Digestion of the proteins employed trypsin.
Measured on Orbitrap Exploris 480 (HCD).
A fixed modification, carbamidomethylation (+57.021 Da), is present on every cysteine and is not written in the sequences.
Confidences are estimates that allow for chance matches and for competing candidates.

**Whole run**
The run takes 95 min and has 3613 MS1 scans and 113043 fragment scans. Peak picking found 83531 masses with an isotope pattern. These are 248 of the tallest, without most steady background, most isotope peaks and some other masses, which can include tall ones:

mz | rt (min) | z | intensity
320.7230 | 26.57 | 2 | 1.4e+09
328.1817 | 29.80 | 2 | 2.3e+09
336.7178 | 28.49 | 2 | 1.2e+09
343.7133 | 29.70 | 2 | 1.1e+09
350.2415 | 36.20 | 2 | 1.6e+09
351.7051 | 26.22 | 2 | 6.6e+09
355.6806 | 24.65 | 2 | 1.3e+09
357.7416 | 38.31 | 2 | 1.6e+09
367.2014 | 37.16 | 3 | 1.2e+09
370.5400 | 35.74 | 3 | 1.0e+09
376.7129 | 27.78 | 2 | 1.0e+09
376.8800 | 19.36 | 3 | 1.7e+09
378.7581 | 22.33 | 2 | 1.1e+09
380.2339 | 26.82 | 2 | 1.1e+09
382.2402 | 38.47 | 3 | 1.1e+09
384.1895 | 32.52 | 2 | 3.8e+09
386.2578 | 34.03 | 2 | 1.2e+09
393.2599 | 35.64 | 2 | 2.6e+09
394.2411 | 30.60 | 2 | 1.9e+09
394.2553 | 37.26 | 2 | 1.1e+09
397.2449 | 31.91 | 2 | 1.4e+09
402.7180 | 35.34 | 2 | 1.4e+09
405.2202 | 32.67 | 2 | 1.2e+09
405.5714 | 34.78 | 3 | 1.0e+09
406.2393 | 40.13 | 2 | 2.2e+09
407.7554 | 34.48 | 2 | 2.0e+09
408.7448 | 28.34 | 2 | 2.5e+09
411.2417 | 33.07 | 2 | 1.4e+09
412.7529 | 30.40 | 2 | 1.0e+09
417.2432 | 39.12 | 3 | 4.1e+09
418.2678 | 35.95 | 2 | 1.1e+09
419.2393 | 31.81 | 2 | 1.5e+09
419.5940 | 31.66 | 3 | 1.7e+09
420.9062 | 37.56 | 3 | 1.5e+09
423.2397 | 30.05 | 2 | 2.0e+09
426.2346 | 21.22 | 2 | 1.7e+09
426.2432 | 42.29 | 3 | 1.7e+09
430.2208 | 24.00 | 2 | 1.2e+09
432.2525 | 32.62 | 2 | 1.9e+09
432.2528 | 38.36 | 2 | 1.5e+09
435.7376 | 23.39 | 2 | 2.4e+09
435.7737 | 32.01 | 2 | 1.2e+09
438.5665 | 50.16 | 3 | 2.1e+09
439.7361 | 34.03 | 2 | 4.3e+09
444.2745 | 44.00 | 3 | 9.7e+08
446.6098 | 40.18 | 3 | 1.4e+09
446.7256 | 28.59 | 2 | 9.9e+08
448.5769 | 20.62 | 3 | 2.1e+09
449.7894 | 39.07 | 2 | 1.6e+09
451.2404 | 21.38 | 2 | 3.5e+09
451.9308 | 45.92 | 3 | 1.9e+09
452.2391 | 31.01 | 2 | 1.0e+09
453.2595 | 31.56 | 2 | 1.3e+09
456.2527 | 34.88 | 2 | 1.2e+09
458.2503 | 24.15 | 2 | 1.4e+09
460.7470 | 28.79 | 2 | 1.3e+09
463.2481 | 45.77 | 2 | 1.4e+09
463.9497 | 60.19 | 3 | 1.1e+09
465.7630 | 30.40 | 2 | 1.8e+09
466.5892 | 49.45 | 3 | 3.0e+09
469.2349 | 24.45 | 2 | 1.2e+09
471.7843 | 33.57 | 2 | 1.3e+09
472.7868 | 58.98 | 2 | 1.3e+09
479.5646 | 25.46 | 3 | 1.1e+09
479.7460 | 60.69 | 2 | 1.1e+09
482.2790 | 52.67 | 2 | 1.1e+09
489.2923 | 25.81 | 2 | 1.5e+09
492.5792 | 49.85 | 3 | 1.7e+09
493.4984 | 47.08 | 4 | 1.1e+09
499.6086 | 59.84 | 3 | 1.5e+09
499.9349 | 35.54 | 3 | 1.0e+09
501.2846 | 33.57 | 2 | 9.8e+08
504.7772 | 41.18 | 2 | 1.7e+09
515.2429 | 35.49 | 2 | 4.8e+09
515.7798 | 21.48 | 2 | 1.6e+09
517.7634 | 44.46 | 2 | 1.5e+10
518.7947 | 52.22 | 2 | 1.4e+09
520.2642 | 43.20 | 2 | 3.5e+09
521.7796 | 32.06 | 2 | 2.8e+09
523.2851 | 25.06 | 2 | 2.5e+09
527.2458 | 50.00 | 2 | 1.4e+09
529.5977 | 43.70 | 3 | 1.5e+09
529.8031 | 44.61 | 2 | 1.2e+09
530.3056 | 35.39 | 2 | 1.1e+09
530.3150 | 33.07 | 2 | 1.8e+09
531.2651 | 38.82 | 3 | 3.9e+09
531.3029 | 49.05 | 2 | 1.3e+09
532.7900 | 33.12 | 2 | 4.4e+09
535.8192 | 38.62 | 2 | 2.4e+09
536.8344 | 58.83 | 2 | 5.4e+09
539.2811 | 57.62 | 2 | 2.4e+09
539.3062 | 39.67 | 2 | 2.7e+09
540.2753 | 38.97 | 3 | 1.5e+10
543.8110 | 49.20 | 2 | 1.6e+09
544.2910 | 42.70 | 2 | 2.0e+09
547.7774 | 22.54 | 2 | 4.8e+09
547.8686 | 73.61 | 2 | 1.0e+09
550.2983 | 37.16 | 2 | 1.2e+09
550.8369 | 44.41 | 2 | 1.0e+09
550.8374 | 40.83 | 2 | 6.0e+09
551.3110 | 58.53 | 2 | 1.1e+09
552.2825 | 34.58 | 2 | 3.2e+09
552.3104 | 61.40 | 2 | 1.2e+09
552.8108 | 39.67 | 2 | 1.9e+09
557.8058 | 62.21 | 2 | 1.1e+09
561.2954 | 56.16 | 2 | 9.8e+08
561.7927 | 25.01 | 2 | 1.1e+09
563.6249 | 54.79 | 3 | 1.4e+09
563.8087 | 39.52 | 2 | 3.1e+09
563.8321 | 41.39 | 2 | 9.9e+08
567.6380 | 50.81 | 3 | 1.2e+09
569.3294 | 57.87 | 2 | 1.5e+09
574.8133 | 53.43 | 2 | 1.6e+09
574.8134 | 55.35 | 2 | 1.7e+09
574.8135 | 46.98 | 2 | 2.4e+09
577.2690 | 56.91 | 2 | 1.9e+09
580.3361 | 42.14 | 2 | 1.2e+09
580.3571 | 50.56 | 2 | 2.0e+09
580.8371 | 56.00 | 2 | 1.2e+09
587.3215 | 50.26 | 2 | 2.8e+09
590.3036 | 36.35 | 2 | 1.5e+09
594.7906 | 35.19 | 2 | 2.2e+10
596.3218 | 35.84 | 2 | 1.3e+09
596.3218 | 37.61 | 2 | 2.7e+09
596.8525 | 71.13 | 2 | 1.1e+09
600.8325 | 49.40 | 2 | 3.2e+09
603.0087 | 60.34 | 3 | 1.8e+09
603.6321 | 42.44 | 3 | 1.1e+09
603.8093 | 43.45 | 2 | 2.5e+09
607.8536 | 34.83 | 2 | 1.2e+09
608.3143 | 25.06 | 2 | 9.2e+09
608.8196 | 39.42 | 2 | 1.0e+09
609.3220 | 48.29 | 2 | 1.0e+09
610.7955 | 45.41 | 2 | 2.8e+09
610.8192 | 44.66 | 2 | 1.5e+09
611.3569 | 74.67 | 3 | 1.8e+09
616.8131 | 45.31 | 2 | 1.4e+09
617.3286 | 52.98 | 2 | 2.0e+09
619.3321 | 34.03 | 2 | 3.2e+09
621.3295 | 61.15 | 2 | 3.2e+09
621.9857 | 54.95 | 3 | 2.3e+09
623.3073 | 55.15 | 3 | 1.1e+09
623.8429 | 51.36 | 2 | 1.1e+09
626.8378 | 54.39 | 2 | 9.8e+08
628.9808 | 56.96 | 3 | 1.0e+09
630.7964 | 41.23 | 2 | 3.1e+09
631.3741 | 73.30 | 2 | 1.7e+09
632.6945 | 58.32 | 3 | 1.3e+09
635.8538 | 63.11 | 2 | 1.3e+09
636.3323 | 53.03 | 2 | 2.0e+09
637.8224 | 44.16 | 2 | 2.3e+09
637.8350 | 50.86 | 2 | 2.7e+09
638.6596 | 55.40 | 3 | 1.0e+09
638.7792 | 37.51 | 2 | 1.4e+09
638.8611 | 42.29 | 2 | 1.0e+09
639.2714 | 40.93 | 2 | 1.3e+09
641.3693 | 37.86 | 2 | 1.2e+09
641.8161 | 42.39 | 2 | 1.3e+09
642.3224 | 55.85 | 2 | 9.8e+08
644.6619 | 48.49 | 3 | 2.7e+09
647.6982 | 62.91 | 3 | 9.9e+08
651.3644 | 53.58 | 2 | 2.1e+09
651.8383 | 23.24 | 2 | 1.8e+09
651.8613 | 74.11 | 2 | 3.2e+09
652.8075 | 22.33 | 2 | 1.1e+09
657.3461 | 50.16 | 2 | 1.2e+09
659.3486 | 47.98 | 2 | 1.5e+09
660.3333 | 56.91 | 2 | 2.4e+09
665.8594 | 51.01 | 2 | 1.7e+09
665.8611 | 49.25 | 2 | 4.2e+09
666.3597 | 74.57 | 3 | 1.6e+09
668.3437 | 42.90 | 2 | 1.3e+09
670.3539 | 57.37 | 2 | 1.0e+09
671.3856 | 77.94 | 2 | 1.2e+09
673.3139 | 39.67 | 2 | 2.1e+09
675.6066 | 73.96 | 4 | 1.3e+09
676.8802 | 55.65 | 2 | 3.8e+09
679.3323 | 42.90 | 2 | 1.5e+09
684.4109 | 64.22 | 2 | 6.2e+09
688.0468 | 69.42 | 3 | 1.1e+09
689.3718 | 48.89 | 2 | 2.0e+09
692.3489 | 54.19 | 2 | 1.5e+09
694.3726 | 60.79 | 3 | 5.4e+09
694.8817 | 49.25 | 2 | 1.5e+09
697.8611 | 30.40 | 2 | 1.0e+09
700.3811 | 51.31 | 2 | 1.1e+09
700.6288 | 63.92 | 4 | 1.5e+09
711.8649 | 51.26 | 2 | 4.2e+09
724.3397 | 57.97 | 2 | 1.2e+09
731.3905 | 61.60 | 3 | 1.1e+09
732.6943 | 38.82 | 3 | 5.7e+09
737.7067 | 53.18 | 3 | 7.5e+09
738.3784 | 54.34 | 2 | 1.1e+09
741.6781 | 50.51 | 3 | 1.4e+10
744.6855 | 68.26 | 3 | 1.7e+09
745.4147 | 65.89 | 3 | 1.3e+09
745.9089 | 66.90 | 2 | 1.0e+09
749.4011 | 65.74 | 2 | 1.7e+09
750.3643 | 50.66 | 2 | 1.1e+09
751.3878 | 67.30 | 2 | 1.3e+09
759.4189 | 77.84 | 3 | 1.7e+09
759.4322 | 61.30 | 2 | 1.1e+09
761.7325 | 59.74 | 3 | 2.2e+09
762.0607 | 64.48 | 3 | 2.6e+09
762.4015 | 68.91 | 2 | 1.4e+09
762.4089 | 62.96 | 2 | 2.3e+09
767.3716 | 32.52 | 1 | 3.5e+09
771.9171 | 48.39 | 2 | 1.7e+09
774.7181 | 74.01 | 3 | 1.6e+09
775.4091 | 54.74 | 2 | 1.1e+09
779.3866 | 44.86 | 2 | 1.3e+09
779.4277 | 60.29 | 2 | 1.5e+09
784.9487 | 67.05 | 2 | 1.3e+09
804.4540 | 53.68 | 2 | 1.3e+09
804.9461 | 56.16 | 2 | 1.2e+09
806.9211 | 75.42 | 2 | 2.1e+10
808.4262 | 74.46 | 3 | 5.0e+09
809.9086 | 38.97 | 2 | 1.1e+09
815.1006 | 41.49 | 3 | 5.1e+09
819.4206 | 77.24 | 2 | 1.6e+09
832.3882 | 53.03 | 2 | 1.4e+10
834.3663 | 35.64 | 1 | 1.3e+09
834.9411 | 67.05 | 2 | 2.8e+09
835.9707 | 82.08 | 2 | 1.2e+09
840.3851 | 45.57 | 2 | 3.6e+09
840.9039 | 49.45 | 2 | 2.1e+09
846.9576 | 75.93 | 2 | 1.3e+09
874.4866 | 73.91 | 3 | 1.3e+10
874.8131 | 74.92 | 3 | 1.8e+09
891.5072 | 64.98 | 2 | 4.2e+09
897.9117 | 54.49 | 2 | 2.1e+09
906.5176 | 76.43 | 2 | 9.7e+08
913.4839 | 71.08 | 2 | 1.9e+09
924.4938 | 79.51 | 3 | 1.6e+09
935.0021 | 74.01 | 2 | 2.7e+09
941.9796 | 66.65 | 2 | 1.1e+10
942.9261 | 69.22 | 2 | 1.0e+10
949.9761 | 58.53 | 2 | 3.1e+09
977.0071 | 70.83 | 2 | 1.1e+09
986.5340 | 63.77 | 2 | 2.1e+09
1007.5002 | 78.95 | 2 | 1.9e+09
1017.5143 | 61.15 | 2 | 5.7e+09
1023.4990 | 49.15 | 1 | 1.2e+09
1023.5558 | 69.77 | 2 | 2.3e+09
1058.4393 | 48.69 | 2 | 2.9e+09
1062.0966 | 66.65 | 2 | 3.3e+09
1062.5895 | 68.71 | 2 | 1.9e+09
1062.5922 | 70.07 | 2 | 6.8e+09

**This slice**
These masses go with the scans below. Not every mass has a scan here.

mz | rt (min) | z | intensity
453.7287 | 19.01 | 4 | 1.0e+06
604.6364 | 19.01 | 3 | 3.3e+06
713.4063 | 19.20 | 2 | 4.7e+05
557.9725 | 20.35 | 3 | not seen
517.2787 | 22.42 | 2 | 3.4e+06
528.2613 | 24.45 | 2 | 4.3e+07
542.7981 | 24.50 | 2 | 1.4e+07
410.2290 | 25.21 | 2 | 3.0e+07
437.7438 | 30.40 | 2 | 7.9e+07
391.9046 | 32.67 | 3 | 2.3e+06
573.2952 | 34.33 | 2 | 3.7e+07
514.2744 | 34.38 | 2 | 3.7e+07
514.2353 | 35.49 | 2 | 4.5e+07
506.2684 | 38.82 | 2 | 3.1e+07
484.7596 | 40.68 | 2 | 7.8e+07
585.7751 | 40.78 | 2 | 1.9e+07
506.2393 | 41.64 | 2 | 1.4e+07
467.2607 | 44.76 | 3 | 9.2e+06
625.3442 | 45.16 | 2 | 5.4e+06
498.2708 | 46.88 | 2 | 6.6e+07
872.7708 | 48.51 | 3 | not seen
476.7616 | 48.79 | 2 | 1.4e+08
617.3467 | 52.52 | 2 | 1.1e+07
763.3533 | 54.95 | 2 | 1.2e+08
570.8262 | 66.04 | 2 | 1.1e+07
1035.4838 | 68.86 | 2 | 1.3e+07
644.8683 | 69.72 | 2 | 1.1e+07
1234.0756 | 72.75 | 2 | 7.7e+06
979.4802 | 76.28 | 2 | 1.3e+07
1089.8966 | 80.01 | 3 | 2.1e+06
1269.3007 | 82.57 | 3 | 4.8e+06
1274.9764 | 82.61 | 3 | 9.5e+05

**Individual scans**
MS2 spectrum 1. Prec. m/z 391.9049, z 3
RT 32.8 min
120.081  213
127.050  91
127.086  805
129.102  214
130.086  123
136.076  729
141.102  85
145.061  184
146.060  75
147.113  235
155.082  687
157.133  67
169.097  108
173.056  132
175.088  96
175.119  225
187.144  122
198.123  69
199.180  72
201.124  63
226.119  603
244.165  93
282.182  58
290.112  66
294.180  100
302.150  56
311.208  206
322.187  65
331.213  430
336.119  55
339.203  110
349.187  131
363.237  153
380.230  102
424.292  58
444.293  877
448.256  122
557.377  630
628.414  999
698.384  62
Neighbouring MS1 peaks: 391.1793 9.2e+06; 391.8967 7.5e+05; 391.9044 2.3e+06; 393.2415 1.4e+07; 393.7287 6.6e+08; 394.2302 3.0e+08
Suggested sequence: TLLSPYKVPR (60%); or anything else (40%)
Assigned peaks:
- immonium Y, 136.076
- y1, 175.119
- a2, 187.144
- y6++, 380.230

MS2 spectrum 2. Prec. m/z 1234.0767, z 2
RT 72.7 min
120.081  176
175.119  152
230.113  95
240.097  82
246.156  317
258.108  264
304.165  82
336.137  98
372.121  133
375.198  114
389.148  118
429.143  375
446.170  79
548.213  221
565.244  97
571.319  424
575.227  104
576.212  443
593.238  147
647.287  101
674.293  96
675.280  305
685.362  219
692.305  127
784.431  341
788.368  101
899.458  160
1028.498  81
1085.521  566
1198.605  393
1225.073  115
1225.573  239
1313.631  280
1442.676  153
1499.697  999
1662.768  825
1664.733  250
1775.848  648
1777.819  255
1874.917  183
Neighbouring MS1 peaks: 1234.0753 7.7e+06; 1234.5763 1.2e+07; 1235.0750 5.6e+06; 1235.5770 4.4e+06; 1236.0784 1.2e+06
Suggested sequence: QEMGFVLYGEDIGEDVNPVEAR (99%)
Assigned peaks:
- immonium F, 120.081
- y1, 175.119
- a2, 230.113
- b2-H2O, 240.097
- y2, 246.156
- b2, 258.108
- int(GFV), 304.165
- int(MGF), 336.137
- b3-NH3, 372.121
- y3, 375.198
- b3, 389.148
- b4-NH3, 429.143
- b4, 446.170
- a5, 565.244
- y5, 571.319
- b5-H2O, 575.227
- b5-NH3, 576.212
- b5, 593.238
- b6-H2O, 674.293
- b6-NH3, 675.280
- y6, 685.362
- b6, 692.305
- y7, 784.431
- b7-NH3, 788.368
- y8, 899.458
- y9, 1028.498
- y10, 1085.521
- y11, 1198.605
- precursor-H2O++, 1225.073
- precursor-H2O++ M+1, 1225.573
- y12, 1313.631
- y13, 1442.676
- y14, 1499.697
- y15, 1662.768
- y16, 1775.848
- y17, 1874.917

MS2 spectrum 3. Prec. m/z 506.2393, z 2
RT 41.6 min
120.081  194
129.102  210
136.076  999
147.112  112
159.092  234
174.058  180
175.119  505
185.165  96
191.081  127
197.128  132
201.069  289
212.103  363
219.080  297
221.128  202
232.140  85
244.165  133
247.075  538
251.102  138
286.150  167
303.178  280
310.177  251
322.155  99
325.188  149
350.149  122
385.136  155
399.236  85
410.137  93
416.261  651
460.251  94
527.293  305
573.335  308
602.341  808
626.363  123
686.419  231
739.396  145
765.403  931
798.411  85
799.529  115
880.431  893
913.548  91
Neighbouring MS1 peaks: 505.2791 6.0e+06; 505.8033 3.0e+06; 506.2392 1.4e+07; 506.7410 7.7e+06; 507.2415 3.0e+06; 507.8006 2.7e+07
Suggested sequence: MDYWIQR (99%)
Assigned peaks:
- immonium Y, 136.076
- immonium W, 159.092
- y1, 175.119
- a2, 219.080
- b2, 247.075
- y2-NH3, 286.150
- y2, 303.178
- int(YW-CO), 322.155
- int(YW), 350.149
- y3-NH3, 399.236
- b3, 410.137
- y3, 416.261
- y4, 602.341
- y5, 765.403
- y6, 880.431

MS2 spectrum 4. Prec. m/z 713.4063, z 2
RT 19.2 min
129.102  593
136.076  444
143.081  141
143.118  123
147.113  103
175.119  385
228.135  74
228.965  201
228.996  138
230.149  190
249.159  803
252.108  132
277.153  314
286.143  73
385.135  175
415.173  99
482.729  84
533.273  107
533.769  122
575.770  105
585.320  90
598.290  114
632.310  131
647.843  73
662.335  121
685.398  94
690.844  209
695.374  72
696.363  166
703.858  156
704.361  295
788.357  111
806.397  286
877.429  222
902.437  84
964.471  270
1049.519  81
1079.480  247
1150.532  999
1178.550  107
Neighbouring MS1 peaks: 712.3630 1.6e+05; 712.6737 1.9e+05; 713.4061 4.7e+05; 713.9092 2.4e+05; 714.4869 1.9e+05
Suggested sequence: unidentified

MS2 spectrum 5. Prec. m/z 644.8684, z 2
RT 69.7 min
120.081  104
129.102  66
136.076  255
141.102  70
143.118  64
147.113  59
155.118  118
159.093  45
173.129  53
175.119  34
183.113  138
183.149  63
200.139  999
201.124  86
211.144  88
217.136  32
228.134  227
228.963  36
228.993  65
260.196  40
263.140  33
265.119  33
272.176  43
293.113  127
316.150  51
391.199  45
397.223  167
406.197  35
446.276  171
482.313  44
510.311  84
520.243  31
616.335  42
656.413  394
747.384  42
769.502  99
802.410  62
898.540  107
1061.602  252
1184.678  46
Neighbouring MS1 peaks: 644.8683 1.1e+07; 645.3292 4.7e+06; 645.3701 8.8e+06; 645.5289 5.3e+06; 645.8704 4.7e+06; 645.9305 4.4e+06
Suggested sequence: NIYEIPIWIK (99%)
Assigned peaks:
- y1-H2O, 129.102
- immonium Y, 136.076
- y1, 147.113
- immonium W, 159.093
- int(IP-CO), 183.149
- a2, 200.139
- int(IP), 211.144
- b2, 228.134
- y2, 260.196
- int(YE-CO), 265.119
- int(YE), 293.113
- b3, 391.199
- int(PIW), 397.223
- int(IYE), 406.197
- y3, 446.276
- int(IPIW), 510.311
- b4, 520.243
- y5, 656.413
- y6, 769.502
- y7, 898.540
- y8, 1061.602

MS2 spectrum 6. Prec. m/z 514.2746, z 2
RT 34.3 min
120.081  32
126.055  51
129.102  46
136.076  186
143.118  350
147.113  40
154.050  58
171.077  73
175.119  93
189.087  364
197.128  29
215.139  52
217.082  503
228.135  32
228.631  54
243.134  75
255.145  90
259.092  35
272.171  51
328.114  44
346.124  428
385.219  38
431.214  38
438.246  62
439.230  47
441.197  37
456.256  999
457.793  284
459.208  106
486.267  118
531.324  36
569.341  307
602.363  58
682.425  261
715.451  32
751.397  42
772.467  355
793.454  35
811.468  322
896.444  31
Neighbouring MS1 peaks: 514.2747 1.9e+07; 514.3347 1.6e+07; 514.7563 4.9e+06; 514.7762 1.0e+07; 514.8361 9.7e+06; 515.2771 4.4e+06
Suggested sequence: SEELLPSPR (99%)
Assigned peaks:
- y1, 175.119
- a2, 189.087
- int(EL-CO), 215.139
- b2, 217.082
- y4++, 228.631
- int(EL), 243.134
- y2-NH3, 255.145
- int(EE), 259.092
- y2, 272.171
- b3-H2O, 328.114
- b3, 346.124
- a4, 431.214
- y4-H2O, 438.246
- y4-NH3, 439.230
- b4-H2O, 441.197
- y4, 456.256
- b4, 459.208
- y5, 569.341
- y6, 682.425
- y7-H2O, 793.454
- y7, 811.468

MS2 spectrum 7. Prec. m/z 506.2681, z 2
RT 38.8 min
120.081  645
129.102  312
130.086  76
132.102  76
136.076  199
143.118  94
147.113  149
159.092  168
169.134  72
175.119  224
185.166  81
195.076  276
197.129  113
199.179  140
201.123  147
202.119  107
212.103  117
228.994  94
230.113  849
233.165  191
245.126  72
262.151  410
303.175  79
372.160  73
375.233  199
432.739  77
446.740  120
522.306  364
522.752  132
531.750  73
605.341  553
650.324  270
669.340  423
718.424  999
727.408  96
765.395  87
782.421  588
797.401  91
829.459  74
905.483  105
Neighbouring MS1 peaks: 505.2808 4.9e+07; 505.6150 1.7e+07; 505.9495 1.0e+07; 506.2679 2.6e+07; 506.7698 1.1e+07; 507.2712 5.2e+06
Suggested sequence: TQIM(ox)FLSR (99%)
Assigned peaks:
- immonium F, 120.081
- y1, 175.119
- int(LS), 201.123
- a2, 202.119
- b2-H2O, 212.103
- b2, 230.113
- y2-NH3, 245.126
- y2, 262.151
- y3, 375.233
- y7-H2O++, 446.740
- y4, 522.306
- y5-CH4SO, 605.341
- y5, 669.340
- y6-CH4SO, 718.424
- y6-NH3, 765.395
- y6, 782.421

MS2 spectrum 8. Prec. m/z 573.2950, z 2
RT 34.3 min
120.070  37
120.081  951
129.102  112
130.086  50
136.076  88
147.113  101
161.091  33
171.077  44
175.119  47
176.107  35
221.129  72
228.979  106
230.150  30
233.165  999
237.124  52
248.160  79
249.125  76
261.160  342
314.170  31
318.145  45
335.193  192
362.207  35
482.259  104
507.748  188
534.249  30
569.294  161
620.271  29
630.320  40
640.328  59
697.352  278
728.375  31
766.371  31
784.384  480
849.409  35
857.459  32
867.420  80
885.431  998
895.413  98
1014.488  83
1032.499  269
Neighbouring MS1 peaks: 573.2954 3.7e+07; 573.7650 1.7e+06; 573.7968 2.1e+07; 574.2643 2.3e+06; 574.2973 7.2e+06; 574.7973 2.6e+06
Suggested sequence: IFTSGASFSTK (99%)
Assigned peaks:
- immonium F, 120.081
- y1-H2O, 129.102
- y1-NH3, 130.086
- y1, 147.113
- int(FT-CO), 221.129
- y2-H2O, 230.150
- a2, 233.165
- y2, 248.160
- int(FT), 249.125
- b2, 261.160
- y3, 335.193
- b3, 362.207
- y4, 482.259
- y10-H2O++, 507.748
- y5, 569.294
- y6, 640.328
- y7, 697.352
- y8-H2O, 766.371
- y8, 784.384
- y9-H2O, 867.420
- y9, 885.431
- y10-H2O, 1014.488
- y10, 1032.499

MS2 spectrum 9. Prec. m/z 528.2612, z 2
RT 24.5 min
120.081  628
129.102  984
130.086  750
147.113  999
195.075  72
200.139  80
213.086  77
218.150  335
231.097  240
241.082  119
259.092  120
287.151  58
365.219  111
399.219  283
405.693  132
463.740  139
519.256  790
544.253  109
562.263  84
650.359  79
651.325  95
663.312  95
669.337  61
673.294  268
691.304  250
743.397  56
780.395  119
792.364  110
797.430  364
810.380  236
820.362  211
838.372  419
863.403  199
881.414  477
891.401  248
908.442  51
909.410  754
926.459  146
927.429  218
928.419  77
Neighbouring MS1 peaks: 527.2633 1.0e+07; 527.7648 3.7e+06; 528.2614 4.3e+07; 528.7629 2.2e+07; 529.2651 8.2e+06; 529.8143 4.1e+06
Suggested sequence: EEFREFAK (99%)
Assigned peaks:
- immonium F, 120.081
- y1-H2O, 129.102
- y1-NH3, 130.086
- y1, 147.113
- y2-H2O, 200.139
- y2, 218.150
- a2, 231.097
- b2-H2O, 241.082
- b2, 259.092
- y3, 365.219
- y6++, 399.219
- y7++, 463.740
- precursor-H2O++, 519.256
- b4-H2O, 544.253
- b4, 562.263
- y5, 650.359
- a5, 663.312
- b5-H2O, 673.294
- b5, 691.304
- y6, 797.430
- a6, 810.380
- b6-H2O, 820.362
- b6, 838.372
- a7, 881.414
- b7-H2O, 891.401
- b7, 909.410

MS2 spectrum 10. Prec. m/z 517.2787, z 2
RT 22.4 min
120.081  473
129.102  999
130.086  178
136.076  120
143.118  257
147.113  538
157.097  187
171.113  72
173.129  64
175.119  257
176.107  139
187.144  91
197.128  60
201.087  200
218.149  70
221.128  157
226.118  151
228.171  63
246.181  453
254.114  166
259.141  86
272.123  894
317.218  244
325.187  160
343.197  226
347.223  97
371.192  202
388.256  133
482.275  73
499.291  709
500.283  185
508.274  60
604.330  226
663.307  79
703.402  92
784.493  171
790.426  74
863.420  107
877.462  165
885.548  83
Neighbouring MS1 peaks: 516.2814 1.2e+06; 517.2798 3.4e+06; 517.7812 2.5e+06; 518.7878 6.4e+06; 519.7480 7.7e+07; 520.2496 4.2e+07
Suggested sequence: GVSSVGAETVK (99%)
Assigned peaks:
- a2, 129.102
- y1-NH3, 130.086
- y1, 147.113
- b2, 157.097
- b3-H2O, 226.118
- y2-H2O, 228.171
- y2, 246.181
- y7-H2O++, 343.197
- precursor-H2O++, 508.274
- y6, 604.330
- y7, 703.402
- y8, 790.426
- y9, 877.462

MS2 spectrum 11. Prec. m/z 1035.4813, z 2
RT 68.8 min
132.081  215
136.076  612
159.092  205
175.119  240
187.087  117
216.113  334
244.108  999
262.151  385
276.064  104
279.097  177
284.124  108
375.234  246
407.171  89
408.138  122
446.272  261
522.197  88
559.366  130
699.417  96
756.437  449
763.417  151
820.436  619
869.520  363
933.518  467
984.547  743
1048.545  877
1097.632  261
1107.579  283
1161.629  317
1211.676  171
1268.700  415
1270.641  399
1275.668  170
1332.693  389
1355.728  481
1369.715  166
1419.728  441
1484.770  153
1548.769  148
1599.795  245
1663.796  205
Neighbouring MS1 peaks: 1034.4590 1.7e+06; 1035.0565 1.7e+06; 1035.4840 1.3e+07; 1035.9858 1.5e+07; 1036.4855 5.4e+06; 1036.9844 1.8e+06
Suggested sequence: no reliable match

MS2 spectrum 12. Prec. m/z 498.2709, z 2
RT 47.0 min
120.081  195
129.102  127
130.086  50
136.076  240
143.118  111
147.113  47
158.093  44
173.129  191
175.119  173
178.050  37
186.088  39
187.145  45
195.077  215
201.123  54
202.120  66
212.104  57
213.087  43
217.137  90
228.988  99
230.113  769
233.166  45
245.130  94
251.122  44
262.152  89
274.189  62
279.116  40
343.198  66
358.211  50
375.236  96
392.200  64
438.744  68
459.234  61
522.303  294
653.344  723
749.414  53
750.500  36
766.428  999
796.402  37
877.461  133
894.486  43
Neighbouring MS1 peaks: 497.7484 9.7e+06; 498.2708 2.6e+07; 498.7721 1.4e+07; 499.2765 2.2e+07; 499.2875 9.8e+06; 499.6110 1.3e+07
Against scan 7, the neutral mass is about 15.99 Da lighter. The peaks in common include that scan's b2, y1, y2, y3 and y4. Moved by the same mass: scan 7's y5 to 653.344, y6 to 766.428.
Suggested sequence: TQIMFLSR (99%)
Assigned peaks:
- immonium F, 120.081
- y1-NH3, 158.093
- int(LS-CO), 173.129
- y1, 175.119
- int(LS), 201.123
- a2, 202.120
- b2-H2O, 212.104
- b2-NH3, 213.087
- int(IM-CO), 217.137
- b2, 230.113
- int(IM), 245.130
- int(MF-CO), 251.122
- y2, 262.152
- int(MF), 279.116
- b3, 343.198
- y3-NH3, 358.211
- y3, 375.236
- int(IMF), 392.200
- y7-H2O++, 438.744
- y4, 522.303
- y5, 653.344
- y6, 766.428
- y7-NH3, 877.461
- y7, 894.486

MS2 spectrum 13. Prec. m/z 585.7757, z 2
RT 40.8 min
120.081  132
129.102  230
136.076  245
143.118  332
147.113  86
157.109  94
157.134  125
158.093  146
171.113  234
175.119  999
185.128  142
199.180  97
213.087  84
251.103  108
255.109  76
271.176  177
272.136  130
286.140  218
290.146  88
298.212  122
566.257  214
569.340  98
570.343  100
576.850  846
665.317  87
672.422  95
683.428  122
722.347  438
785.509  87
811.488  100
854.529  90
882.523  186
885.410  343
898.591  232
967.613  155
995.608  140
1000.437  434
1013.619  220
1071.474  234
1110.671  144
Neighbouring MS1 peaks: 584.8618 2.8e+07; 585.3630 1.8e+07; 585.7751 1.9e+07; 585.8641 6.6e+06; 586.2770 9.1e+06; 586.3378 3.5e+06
Suggested sequence: VADYGVFEDR (99%)
Assigned peaks:
- immonium F, 120.081
- immonium Y, 136.076
- a2, 143.118
- y1-H2O, 157.109
- y1-NH3, 158.093
- b2, 171.113
- y1, 175.119
- y2-H2O, 272.136
- b3, 286.140
- y2, 290.146
- y4, 566.257
- y6, 722.347
- y7, 885.410
- y8, 1000.437
- y9, 1071.474

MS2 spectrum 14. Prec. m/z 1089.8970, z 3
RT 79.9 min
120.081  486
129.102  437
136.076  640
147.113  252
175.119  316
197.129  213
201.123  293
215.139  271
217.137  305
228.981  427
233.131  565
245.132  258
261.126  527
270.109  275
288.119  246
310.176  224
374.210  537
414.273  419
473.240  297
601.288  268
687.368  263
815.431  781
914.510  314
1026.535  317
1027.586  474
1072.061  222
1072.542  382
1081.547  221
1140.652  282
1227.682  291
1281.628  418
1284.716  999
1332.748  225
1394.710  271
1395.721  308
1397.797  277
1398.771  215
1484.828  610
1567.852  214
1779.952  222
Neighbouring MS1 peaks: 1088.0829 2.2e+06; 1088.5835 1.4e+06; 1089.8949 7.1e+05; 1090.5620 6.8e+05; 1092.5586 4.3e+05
Suggested sequence: not identified

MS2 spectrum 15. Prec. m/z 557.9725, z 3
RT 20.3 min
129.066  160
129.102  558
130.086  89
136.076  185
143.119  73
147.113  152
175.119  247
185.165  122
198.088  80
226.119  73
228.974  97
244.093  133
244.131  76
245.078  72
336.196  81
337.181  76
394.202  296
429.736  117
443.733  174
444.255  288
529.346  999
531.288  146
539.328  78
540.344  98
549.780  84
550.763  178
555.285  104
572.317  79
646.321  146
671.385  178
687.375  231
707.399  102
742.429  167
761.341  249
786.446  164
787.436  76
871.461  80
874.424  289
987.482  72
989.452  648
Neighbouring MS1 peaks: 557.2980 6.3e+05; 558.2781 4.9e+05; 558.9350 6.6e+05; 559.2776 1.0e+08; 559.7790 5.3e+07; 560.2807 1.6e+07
Suggested sequence: LRHEHNVVSSQIPR (90%)
Assigned peaks:
- y1, 175.119
- b5++, 337.181
- b6++, 394.202
- b7++, 443.733
- y6, 687.375
- y7, 786.446

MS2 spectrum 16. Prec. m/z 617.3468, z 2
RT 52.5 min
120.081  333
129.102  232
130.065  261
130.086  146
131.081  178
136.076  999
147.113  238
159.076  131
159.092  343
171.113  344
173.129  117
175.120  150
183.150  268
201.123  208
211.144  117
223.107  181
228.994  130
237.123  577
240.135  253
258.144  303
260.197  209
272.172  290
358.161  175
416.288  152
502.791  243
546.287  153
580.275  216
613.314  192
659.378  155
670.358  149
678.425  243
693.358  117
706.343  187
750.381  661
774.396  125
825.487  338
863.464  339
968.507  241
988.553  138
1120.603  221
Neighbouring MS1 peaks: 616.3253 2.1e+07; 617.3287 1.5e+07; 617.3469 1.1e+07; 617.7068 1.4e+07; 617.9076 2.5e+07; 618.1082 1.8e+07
Suggested sequence: IGSLLGLSGASMK (99%)
Assigned peaks:
- y1-H2O, 129.102
- y1-NH3, 130.086
- y1, 147.113
- b2, 171.113
- b3-H2O, 240.135
- b3, 258.144
- y6, 580.275
- y7, 693.358
- y8, 750.381
- y9, 863.464
- y12, 1120.603

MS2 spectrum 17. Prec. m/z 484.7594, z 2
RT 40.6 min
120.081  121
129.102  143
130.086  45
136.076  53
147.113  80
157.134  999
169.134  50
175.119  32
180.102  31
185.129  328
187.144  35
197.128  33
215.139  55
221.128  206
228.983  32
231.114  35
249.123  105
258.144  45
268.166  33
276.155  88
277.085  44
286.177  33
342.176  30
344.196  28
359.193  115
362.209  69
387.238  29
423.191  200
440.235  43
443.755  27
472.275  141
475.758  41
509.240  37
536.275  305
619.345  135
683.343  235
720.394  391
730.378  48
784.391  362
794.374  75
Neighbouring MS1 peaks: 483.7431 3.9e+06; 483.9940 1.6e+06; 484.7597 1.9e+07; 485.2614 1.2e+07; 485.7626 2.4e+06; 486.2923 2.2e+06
Suggested sequence: ALTFLM(ox)EK (99%)
Assigned peaks:
- immonium F, 120.081
- y1-H2O, 129.102
- y1-NH3, 130.086
- y1, 147.113
- a2, 157.134
- b2, 185.129
- int(LT-CO), 187.144
- int(LT-H2O), 197.128
- int(LT), 215.139
- int(TF-CO), 221.128
- int(TF-H2O), 231.114
- int(TF), 249.123
- y2-H2O, 258.144
- b3-H2O, 268.166
- y2, 276.155
- int(M(ox)E), 277.085
- b3, 286.177
- y5++, 342.176
- int(LTF-H2O), 344.196
- y3-CH4SO, 359.193
- int(LTF), 362.209
- y3, 423.191
- y7-H2O++, 440.235
- y4-CH4SO, 472.275
- precursor-H2O++, 475.758
- int(TFLM(ox)), 509.240
- y4, 536.275
- y5-CH4SO, 619.345
- y5, 683.343
- y6-CH4SO, 720.394
- y6, 784.391

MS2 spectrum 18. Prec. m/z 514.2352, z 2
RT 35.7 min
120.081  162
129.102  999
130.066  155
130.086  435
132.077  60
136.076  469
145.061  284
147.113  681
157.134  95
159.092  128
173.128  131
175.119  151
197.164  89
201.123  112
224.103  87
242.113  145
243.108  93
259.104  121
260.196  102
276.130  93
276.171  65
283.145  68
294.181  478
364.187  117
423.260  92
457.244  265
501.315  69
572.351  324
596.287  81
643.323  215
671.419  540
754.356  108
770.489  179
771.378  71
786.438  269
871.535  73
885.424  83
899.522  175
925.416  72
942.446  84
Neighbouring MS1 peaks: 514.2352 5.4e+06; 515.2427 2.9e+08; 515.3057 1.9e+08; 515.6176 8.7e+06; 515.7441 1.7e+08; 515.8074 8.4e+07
Suggested sequence: M(ox)DYWIQR (60%); or anything else (40%)
Assigned peaks:
- immonium Y, 136.076
- immonium W, 159.092
- y1, 175.119

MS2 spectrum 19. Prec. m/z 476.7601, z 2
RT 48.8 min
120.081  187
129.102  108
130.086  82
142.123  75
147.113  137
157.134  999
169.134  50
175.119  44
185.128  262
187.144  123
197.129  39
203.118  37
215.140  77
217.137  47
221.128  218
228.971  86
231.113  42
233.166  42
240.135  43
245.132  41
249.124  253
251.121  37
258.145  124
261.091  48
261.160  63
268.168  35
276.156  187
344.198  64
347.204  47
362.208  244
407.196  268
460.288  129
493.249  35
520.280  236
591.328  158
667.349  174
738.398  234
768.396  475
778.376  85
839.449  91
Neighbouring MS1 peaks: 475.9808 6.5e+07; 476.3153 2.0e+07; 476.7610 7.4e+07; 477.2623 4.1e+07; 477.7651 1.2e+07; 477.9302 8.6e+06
Compared with scan 17, this peptide measures about 16.00 Da lighter. The peaks in common include scan 17's b2, y1 and y2. Moved by the same mass: scan 17's y3 to 407.196, y4 to 520.280, y5 to 667.349, y6 to 768.396.
Suggested sequence: ALTFLMEK (99%)
Assigned peaks:
- immonium F, 120.081
- y1-H2O, 129.102
- y1-NH3, 130.086
- y1, 147.113
- a2, 157.134
- b2, 185.128
- int(LT-CO), 187.144
- int(LT-H2O), 197.129
- int(LT), 215.140
- int(LM-CO), 217.137
- int(TF-CO), 221.128
- int(TF-H2O), 231.113
- int(FL-CO), 233.166
- int(LM), 245.132
- int(TF), 249.124
- y2-H2O, 258.145
- int(ME), 261.091
- int(FL), 261.160
- b3-H2O, 268.168
- y2, 276.156
- int(LTF-H2O), 344.198
- int(LTF), 362.208
- y3, 407.196
- int(TFLM), 493.249
- y4, 520.280
- y5, 667.349
- y6, 768.396

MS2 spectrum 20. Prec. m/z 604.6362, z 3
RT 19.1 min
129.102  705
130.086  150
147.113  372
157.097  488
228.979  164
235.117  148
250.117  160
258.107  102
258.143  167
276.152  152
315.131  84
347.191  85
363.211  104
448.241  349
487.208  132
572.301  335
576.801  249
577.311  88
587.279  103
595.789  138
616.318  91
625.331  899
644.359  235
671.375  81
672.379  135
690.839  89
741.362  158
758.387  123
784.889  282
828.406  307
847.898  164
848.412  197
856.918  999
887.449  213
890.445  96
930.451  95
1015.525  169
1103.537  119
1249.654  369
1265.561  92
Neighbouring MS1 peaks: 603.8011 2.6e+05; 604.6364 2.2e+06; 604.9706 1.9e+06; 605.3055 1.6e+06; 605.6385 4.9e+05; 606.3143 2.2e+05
Suggested sequence: VGSSTMPHKENPVTAEK (99%)
Assigned peaks:
- a2, 129.102
- y1-NH3, 130.086
- y1, 147.113
- b2, 157.097
- int(PH), 235.117
- y2-H2O, 258.143
- y2, 276.152
- y3, 347.191
- int(PHK), 363.211
- y4, 448.241
- y10++, 576.801
- y11-H2O++, 616.318
- y11++, 625.331
- y6, 644.359
- y12++, 690.839
- y13++, 741.362
- y14++, 784.889
- y15++, 828.406
- y16-H2O++, 847.898
- y16-NH3++, 848.412
- y16++, 856.918
- y8, 887.449
- y9, 1015.525
- y11, 1249.654

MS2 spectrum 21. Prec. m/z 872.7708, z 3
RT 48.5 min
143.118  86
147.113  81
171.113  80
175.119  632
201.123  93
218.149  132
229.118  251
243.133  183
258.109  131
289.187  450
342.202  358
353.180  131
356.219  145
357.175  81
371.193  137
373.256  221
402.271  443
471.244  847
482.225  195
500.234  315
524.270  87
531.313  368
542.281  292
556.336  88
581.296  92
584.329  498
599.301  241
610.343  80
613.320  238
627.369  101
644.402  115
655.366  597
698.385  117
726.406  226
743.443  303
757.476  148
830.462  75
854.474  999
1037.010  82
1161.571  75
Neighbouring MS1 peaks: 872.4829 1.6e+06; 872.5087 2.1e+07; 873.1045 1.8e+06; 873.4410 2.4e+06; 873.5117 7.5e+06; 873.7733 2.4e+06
Suggested sequence: unknown

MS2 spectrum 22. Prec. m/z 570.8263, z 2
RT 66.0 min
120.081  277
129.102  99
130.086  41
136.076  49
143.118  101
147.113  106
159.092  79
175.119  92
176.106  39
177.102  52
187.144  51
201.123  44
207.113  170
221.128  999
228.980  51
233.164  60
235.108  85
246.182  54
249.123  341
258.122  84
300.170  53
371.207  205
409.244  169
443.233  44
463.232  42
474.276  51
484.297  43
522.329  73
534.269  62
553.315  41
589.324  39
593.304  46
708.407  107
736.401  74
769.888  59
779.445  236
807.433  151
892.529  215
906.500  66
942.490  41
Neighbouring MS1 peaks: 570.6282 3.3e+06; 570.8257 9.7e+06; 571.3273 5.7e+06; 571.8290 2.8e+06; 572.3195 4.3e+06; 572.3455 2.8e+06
Suggested sequence: no reliable match

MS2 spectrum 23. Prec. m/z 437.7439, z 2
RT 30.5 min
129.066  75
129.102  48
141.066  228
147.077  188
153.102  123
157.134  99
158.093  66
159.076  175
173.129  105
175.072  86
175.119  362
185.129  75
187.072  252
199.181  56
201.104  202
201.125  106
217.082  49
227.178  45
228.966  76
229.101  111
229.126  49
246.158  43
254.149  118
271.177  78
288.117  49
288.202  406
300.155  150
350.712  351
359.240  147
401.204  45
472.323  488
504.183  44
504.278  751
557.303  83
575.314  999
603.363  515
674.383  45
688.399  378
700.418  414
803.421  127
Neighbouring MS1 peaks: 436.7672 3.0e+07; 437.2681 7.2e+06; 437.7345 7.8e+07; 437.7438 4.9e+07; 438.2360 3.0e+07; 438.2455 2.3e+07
Suggested sequence: SSPMLIAR (98%)
Assigned peaks:
- a2, 147.077
- y1-NH3, 158.093
- b2, 175.072
- y1, 175.119
- y2, 246.158
- y6++, 350.712
- y3, 359.240
- y4, 472.323
- y5, 603.363
- y6, 700.418

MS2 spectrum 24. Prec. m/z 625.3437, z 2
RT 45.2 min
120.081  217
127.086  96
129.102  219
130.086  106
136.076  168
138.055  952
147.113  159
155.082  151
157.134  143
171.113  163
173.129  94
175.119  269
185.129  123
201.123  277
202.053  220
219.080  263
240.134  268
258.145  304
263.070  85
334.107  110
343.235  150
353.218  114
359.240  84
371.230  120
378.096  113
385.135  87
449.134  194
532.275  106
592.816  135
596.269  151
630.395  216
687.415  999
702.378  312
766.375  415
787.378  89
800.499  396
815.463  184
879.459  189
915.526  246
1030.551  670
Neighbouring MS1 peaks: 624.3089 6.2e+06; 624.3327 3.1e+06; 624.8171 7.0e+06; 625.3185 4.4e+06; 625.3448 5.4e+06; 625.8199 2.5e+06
Compared with scan 16, the neutral mass is about 15.99 Da heavier. The peaks in common include that scan's b2, b3 and y1. Shifted by that mass: scan 16's y6 to 596.269, y8 to 766.375, y9 to 879.459.
Suggested sequence: IGSLLGLSGASM(ox)K (99%)
Assigned peaks:
- y1-H2O, 129.102
- y1-NH3, 130.086
- y1, 147.113
- b2, 171.113
- b3-H2O, 240.134
- b3, 258.145
- a4, 343.235
- b4-H2O, 353.218
- b4, 371.230
- y6-CH4SO, 532.275
- y6, 596.269
- y8-CH4SO, 702.378
- y8, 766.375
- y9-CH4SO, 815.463
- y9, 879.459

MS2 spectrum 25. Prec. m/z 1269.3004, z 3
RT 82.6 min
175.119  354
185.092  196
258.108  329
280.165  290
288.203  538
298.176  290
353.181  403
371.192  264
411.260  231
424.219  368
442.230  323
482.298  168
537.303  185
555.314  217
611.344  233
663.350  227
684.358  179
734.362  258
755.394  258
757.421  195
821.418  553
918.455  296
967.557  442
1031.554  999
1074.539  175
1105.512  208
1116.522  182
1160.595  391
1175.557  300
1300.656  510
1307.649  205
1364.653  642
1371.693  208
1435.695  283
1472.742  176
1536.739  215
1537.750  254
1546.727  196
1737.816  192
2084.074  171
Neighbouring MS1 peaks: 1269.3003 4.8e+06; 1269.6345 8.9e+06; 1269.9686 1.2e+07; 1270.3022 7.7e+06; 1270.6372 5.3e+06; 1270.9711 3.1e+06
Suggested sequence: EQLAIEAYADALEEIPSILAETAGMEPISTLMDLR isolated at M+2 (90%)
Assigned peaks:
- y1, 175.119
- b2, 258.108
- int(IPS-H2O), 280.165
- y2, 288.203
- int(IPS), 298.176
- b3-H2O, 353.181
- b3, 371.192
- int(IPSI), 411.260
- b4-H2O, 424.219
- b4, 442.230
- int(PSILA), 482.298
- b5-H2O, 537.303
- b5, 555.314
- int(PSILAE), 611.344
- b6, 684.358
- b7, 755.394
- b8, 918.455
- b11, 1175.557
- b14, 1546.727

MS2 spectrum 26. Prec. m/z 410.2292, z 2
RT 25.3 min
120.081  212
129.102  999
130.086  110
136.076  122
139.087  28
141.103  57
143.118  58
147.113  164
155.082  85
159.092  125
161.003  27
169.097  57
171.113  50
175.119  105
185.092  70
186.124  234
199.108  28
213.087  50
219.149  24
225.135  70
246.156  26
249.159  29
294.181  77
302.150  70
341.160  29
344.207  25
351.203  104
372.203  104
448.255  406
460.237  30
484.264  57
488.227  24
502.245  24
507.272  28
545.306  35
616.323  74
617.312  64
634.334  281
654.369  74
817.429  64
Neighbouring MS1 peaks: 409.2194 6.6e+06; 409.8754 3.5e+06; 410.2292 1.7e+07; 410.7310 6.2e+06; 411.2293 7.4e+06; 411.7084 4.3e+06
Suggested sequence: GKWPGFK (99%)
Assigned peaks:
- immonium F, 120.081
- y1-H2O, 129.102
- y1-NH3, 130.086
- y1, 147.113
- int(PG), 155.082
- immonium W, 159.092
- b2-NH3, 169.097
- b2, 186.124
- y2, 294.181
- int(PGF), 302.150
- int(WPG), 341.160
- a3, 344.207
- y3, 351.203
- b3, 372.203
- y4, 448.255
- int(WPGF), 488.227
- y5-NH3, 617.312
- y5, 634.334

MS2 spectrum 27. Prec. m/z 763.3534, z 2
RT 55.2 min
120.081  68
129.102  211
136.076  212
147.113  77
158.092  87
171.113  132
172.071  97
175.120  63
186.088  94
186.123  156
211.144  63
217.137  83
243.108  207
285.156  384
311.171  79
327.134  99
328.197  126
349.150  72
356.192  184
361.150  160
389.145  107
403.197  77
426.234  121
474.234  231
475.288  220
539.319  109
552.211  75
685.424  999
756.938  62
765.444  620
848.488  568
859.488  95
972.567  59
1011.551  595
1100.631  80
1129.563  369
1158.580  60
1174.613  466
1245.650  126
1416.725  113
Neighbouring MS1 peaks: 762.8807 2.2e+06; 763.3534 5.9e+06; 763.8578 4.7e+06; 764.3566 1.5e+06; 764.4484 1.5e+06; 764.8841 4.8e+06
Suggested sequence: none found

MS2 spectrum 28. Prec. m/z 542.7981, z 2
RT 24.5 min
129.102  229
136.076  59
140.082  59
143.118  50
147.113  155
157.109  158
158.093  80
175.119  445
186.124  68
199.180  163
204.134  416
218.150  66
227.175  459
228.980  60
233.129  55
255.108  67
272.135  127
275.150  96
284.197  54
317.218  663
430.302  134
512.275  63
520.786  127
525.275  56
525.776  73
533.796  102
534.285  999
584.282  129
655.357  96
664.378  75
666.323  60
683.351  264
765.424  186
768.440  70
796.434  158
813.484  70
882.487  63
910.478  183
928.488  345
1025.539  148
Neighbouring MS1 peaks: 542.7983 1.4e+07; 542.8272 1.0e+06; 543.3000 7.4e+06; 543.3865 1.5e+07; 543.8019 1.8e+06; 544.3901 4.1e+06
Suggested sequence: RYTYVLNR (99%)
Assigned peaks:
- immonium Y, 136.076
- y1-H2O, 157.109
- y1-NH3, 158.093
- y1, 175.119
- y2-NH3, 272.135
- precursor-H2O++, 533.796
- precursor-NH3++, 534.285
- b4, 584.282
- a5, 655.357
- y5, 664.378
- b5-NH3, 666.323
- b5, 683.351
- y6, 765.424
- a6, 768.440
- b6, 796.434
- a7, 882.487
- b7, 910.478
- y7, 928.488

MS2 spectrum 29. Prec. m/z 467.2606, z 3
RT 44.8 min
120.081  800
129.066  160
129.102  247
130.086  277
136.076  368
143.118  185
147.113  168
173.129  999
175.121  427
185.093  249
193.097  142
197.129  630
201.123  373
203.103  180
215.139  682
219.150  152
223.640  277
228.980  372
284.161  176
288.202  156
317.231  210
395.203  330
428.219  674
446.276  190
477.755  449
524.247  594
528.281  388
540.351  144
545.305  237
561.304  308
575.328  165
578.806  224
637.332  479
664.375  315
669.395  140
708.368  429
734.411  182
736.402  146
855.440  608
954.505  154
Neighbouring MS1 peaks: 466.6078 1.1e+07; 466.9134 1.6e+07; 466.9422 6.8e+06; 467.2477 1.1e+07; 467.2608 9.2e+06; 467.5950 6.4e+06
Suggested sequence: GHVVSIAVLEGYR (90%)
Assigned peaks:
- immonium Y, 136.076
- y1, 175.121
- y3, 395.203
- y4, 524.247
- y10-NH3++, 545.305
- b6-H2O, 575.328
- y5, 637.332
- b7, 664.375
- y6, 736.402

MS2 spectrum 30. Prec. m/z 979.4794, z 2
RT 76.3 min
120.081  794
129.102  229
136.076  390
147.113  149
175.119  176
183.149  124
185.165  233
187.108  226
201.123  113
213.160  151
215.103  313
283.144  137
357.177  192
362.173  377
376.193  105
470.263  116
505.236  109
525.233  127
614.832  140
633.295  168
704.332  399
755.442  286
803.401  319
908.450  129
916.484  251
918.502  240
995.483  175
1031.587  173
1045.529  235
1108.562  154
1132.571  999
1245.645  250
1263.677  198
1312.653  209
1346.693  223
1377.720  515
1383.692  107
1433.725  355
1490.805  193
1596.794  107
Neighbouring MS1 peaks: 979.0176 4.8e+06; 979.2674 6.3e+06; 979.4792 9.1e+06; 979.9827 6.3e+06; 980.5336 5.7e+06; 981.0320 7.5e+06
Suggested sequence: DVFYSTISEIVAQENSR (99%)
Assigned peaks:
- immonium F, 120.081
- immonium Y, 136.076
- y1, 175.119
- int(IV-CO), 185.165
- a2, 187.108
- int(IS), 201.123
- int(IV), 213.160
- b2, 215.103
- b3, 362.173
- y3, 376.193
- y4, 505.236
- b4, 525.233
- y5, 633.295
- y6, 704.332
- y7, 803.401
- y8, 916.484
- y9, 1045.529
- y11, 1245.645
- y12, 1346.693
- y13, 1433.725
- y14, 1596.794

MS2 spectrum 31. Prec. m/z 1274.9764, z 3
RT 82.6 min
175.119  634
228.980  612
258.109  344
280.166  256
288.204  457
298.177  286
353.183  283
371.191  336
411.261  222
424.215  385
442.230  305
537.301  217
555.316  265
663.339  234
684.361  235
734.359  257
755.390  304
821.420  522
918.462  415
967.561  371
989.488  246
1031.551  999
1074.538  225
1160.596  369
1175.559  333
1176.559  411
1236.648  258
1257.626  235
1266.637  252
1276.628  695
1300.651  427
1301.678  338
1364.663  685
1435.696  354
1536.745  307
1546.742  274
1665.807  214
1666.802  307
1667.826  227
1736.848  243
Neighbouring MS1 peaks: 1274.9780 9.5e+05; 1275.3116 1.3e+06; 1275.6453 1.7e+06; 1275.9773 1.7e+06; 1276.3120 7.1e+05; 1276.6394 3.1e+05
Suggested sequence: EQLAIEAYADALEEIPSILAETAGMEPISTLM(ox)DLR isolated at M+3 (75%); or EQLAIEAYADALEEIPSILAETAGM(ox)EPISTLMDLR isolated at M+3 (15%)
Positional isomers that this scan does not fully resolve.
Assigned peaks (top candidate):
- y1, 175.119
- b2, 258.109
- int(IPS-H2O), 280.166
- y2, 288.204
- int(IPS), 298.177
- b3-H2O, 353.183
- b3, 371.191
- int(IPSI), 411.261
- b4-H2O, 424.215
- b4, 442.230
- b5-H2O, 537.301
- b5, 555.316
- y5, 663.339
- b6, 684.361
- b7, 755.390
- b8, 918.462
- b9, 989.488
- b11, 1175.559
- b11 M+1, 1176.559
- y23-H2O++, 1257.626
- y23++, 1266.637
- b14, 1546.742

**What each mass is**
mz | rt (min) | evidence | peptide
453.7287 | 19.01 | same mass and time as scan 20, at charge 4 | VGSSTMPHKENPVTAEK
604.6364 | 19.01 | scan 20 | VGSSTMPHKENPVTAEK
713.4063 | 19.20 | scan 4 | unassigned
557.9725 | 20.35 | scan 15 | LRHEHNVVSSQIPR
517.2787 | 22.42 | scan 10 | GVSSVGAETVK
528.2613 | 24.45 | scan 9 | EEFREFAK
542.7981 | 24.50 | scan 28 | RYTYVLNR
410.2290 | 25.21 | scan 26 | GKWPGFK
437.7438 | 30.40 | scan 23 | SSPMLIAR
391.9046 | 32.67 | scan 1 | TLLSPYKVPR (uncertain)
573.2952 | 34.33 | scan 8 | IFTSGASFSTK
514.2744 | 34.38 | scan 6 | SEELLPSPR
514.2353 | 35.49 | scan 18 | M(ox)DYWIQR (uncertain)
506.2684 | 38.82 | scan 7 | TQIM(ox)FLSR
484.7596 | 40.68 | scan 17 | ALTFLM(ox)EK
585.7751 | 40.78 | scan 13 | VADYGVFEDR
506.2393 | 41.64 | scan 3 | MDYWIQR
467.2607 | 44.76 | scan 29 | GHVVSIAVLEGYR
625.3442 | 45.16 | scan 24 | IGSLLGLSGASM(ox)K
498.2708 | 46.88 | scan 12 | TQIMFLSR
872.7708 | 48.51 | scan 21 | unassigned
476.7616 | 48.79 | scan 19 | ALTFLMEK
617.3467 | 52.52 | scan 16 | IGSLLGLSGASMK
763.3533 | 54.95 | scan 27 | unassigned
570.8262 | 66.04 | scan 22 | unassigned
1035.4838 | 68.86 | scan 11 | unassigned
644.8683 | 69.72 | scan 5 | NIYEIPIWIK
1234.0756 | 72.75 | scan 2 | QEMGFVLYGEDIGEDVNPVEAR
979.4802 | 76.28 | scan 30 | DVFYSTISEIVAQENSR
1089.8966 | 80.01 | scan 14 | unassigned
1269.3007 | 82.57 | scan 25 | EQLAIEAYADALEEIPSILAETAGMEPISTLMDLR isolated at M+2
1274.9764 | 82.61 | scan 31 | EQLAIEAYADALEEIPSILAETAGMEPISTLM(ox)DLR isolated at M+3 (site uncertain)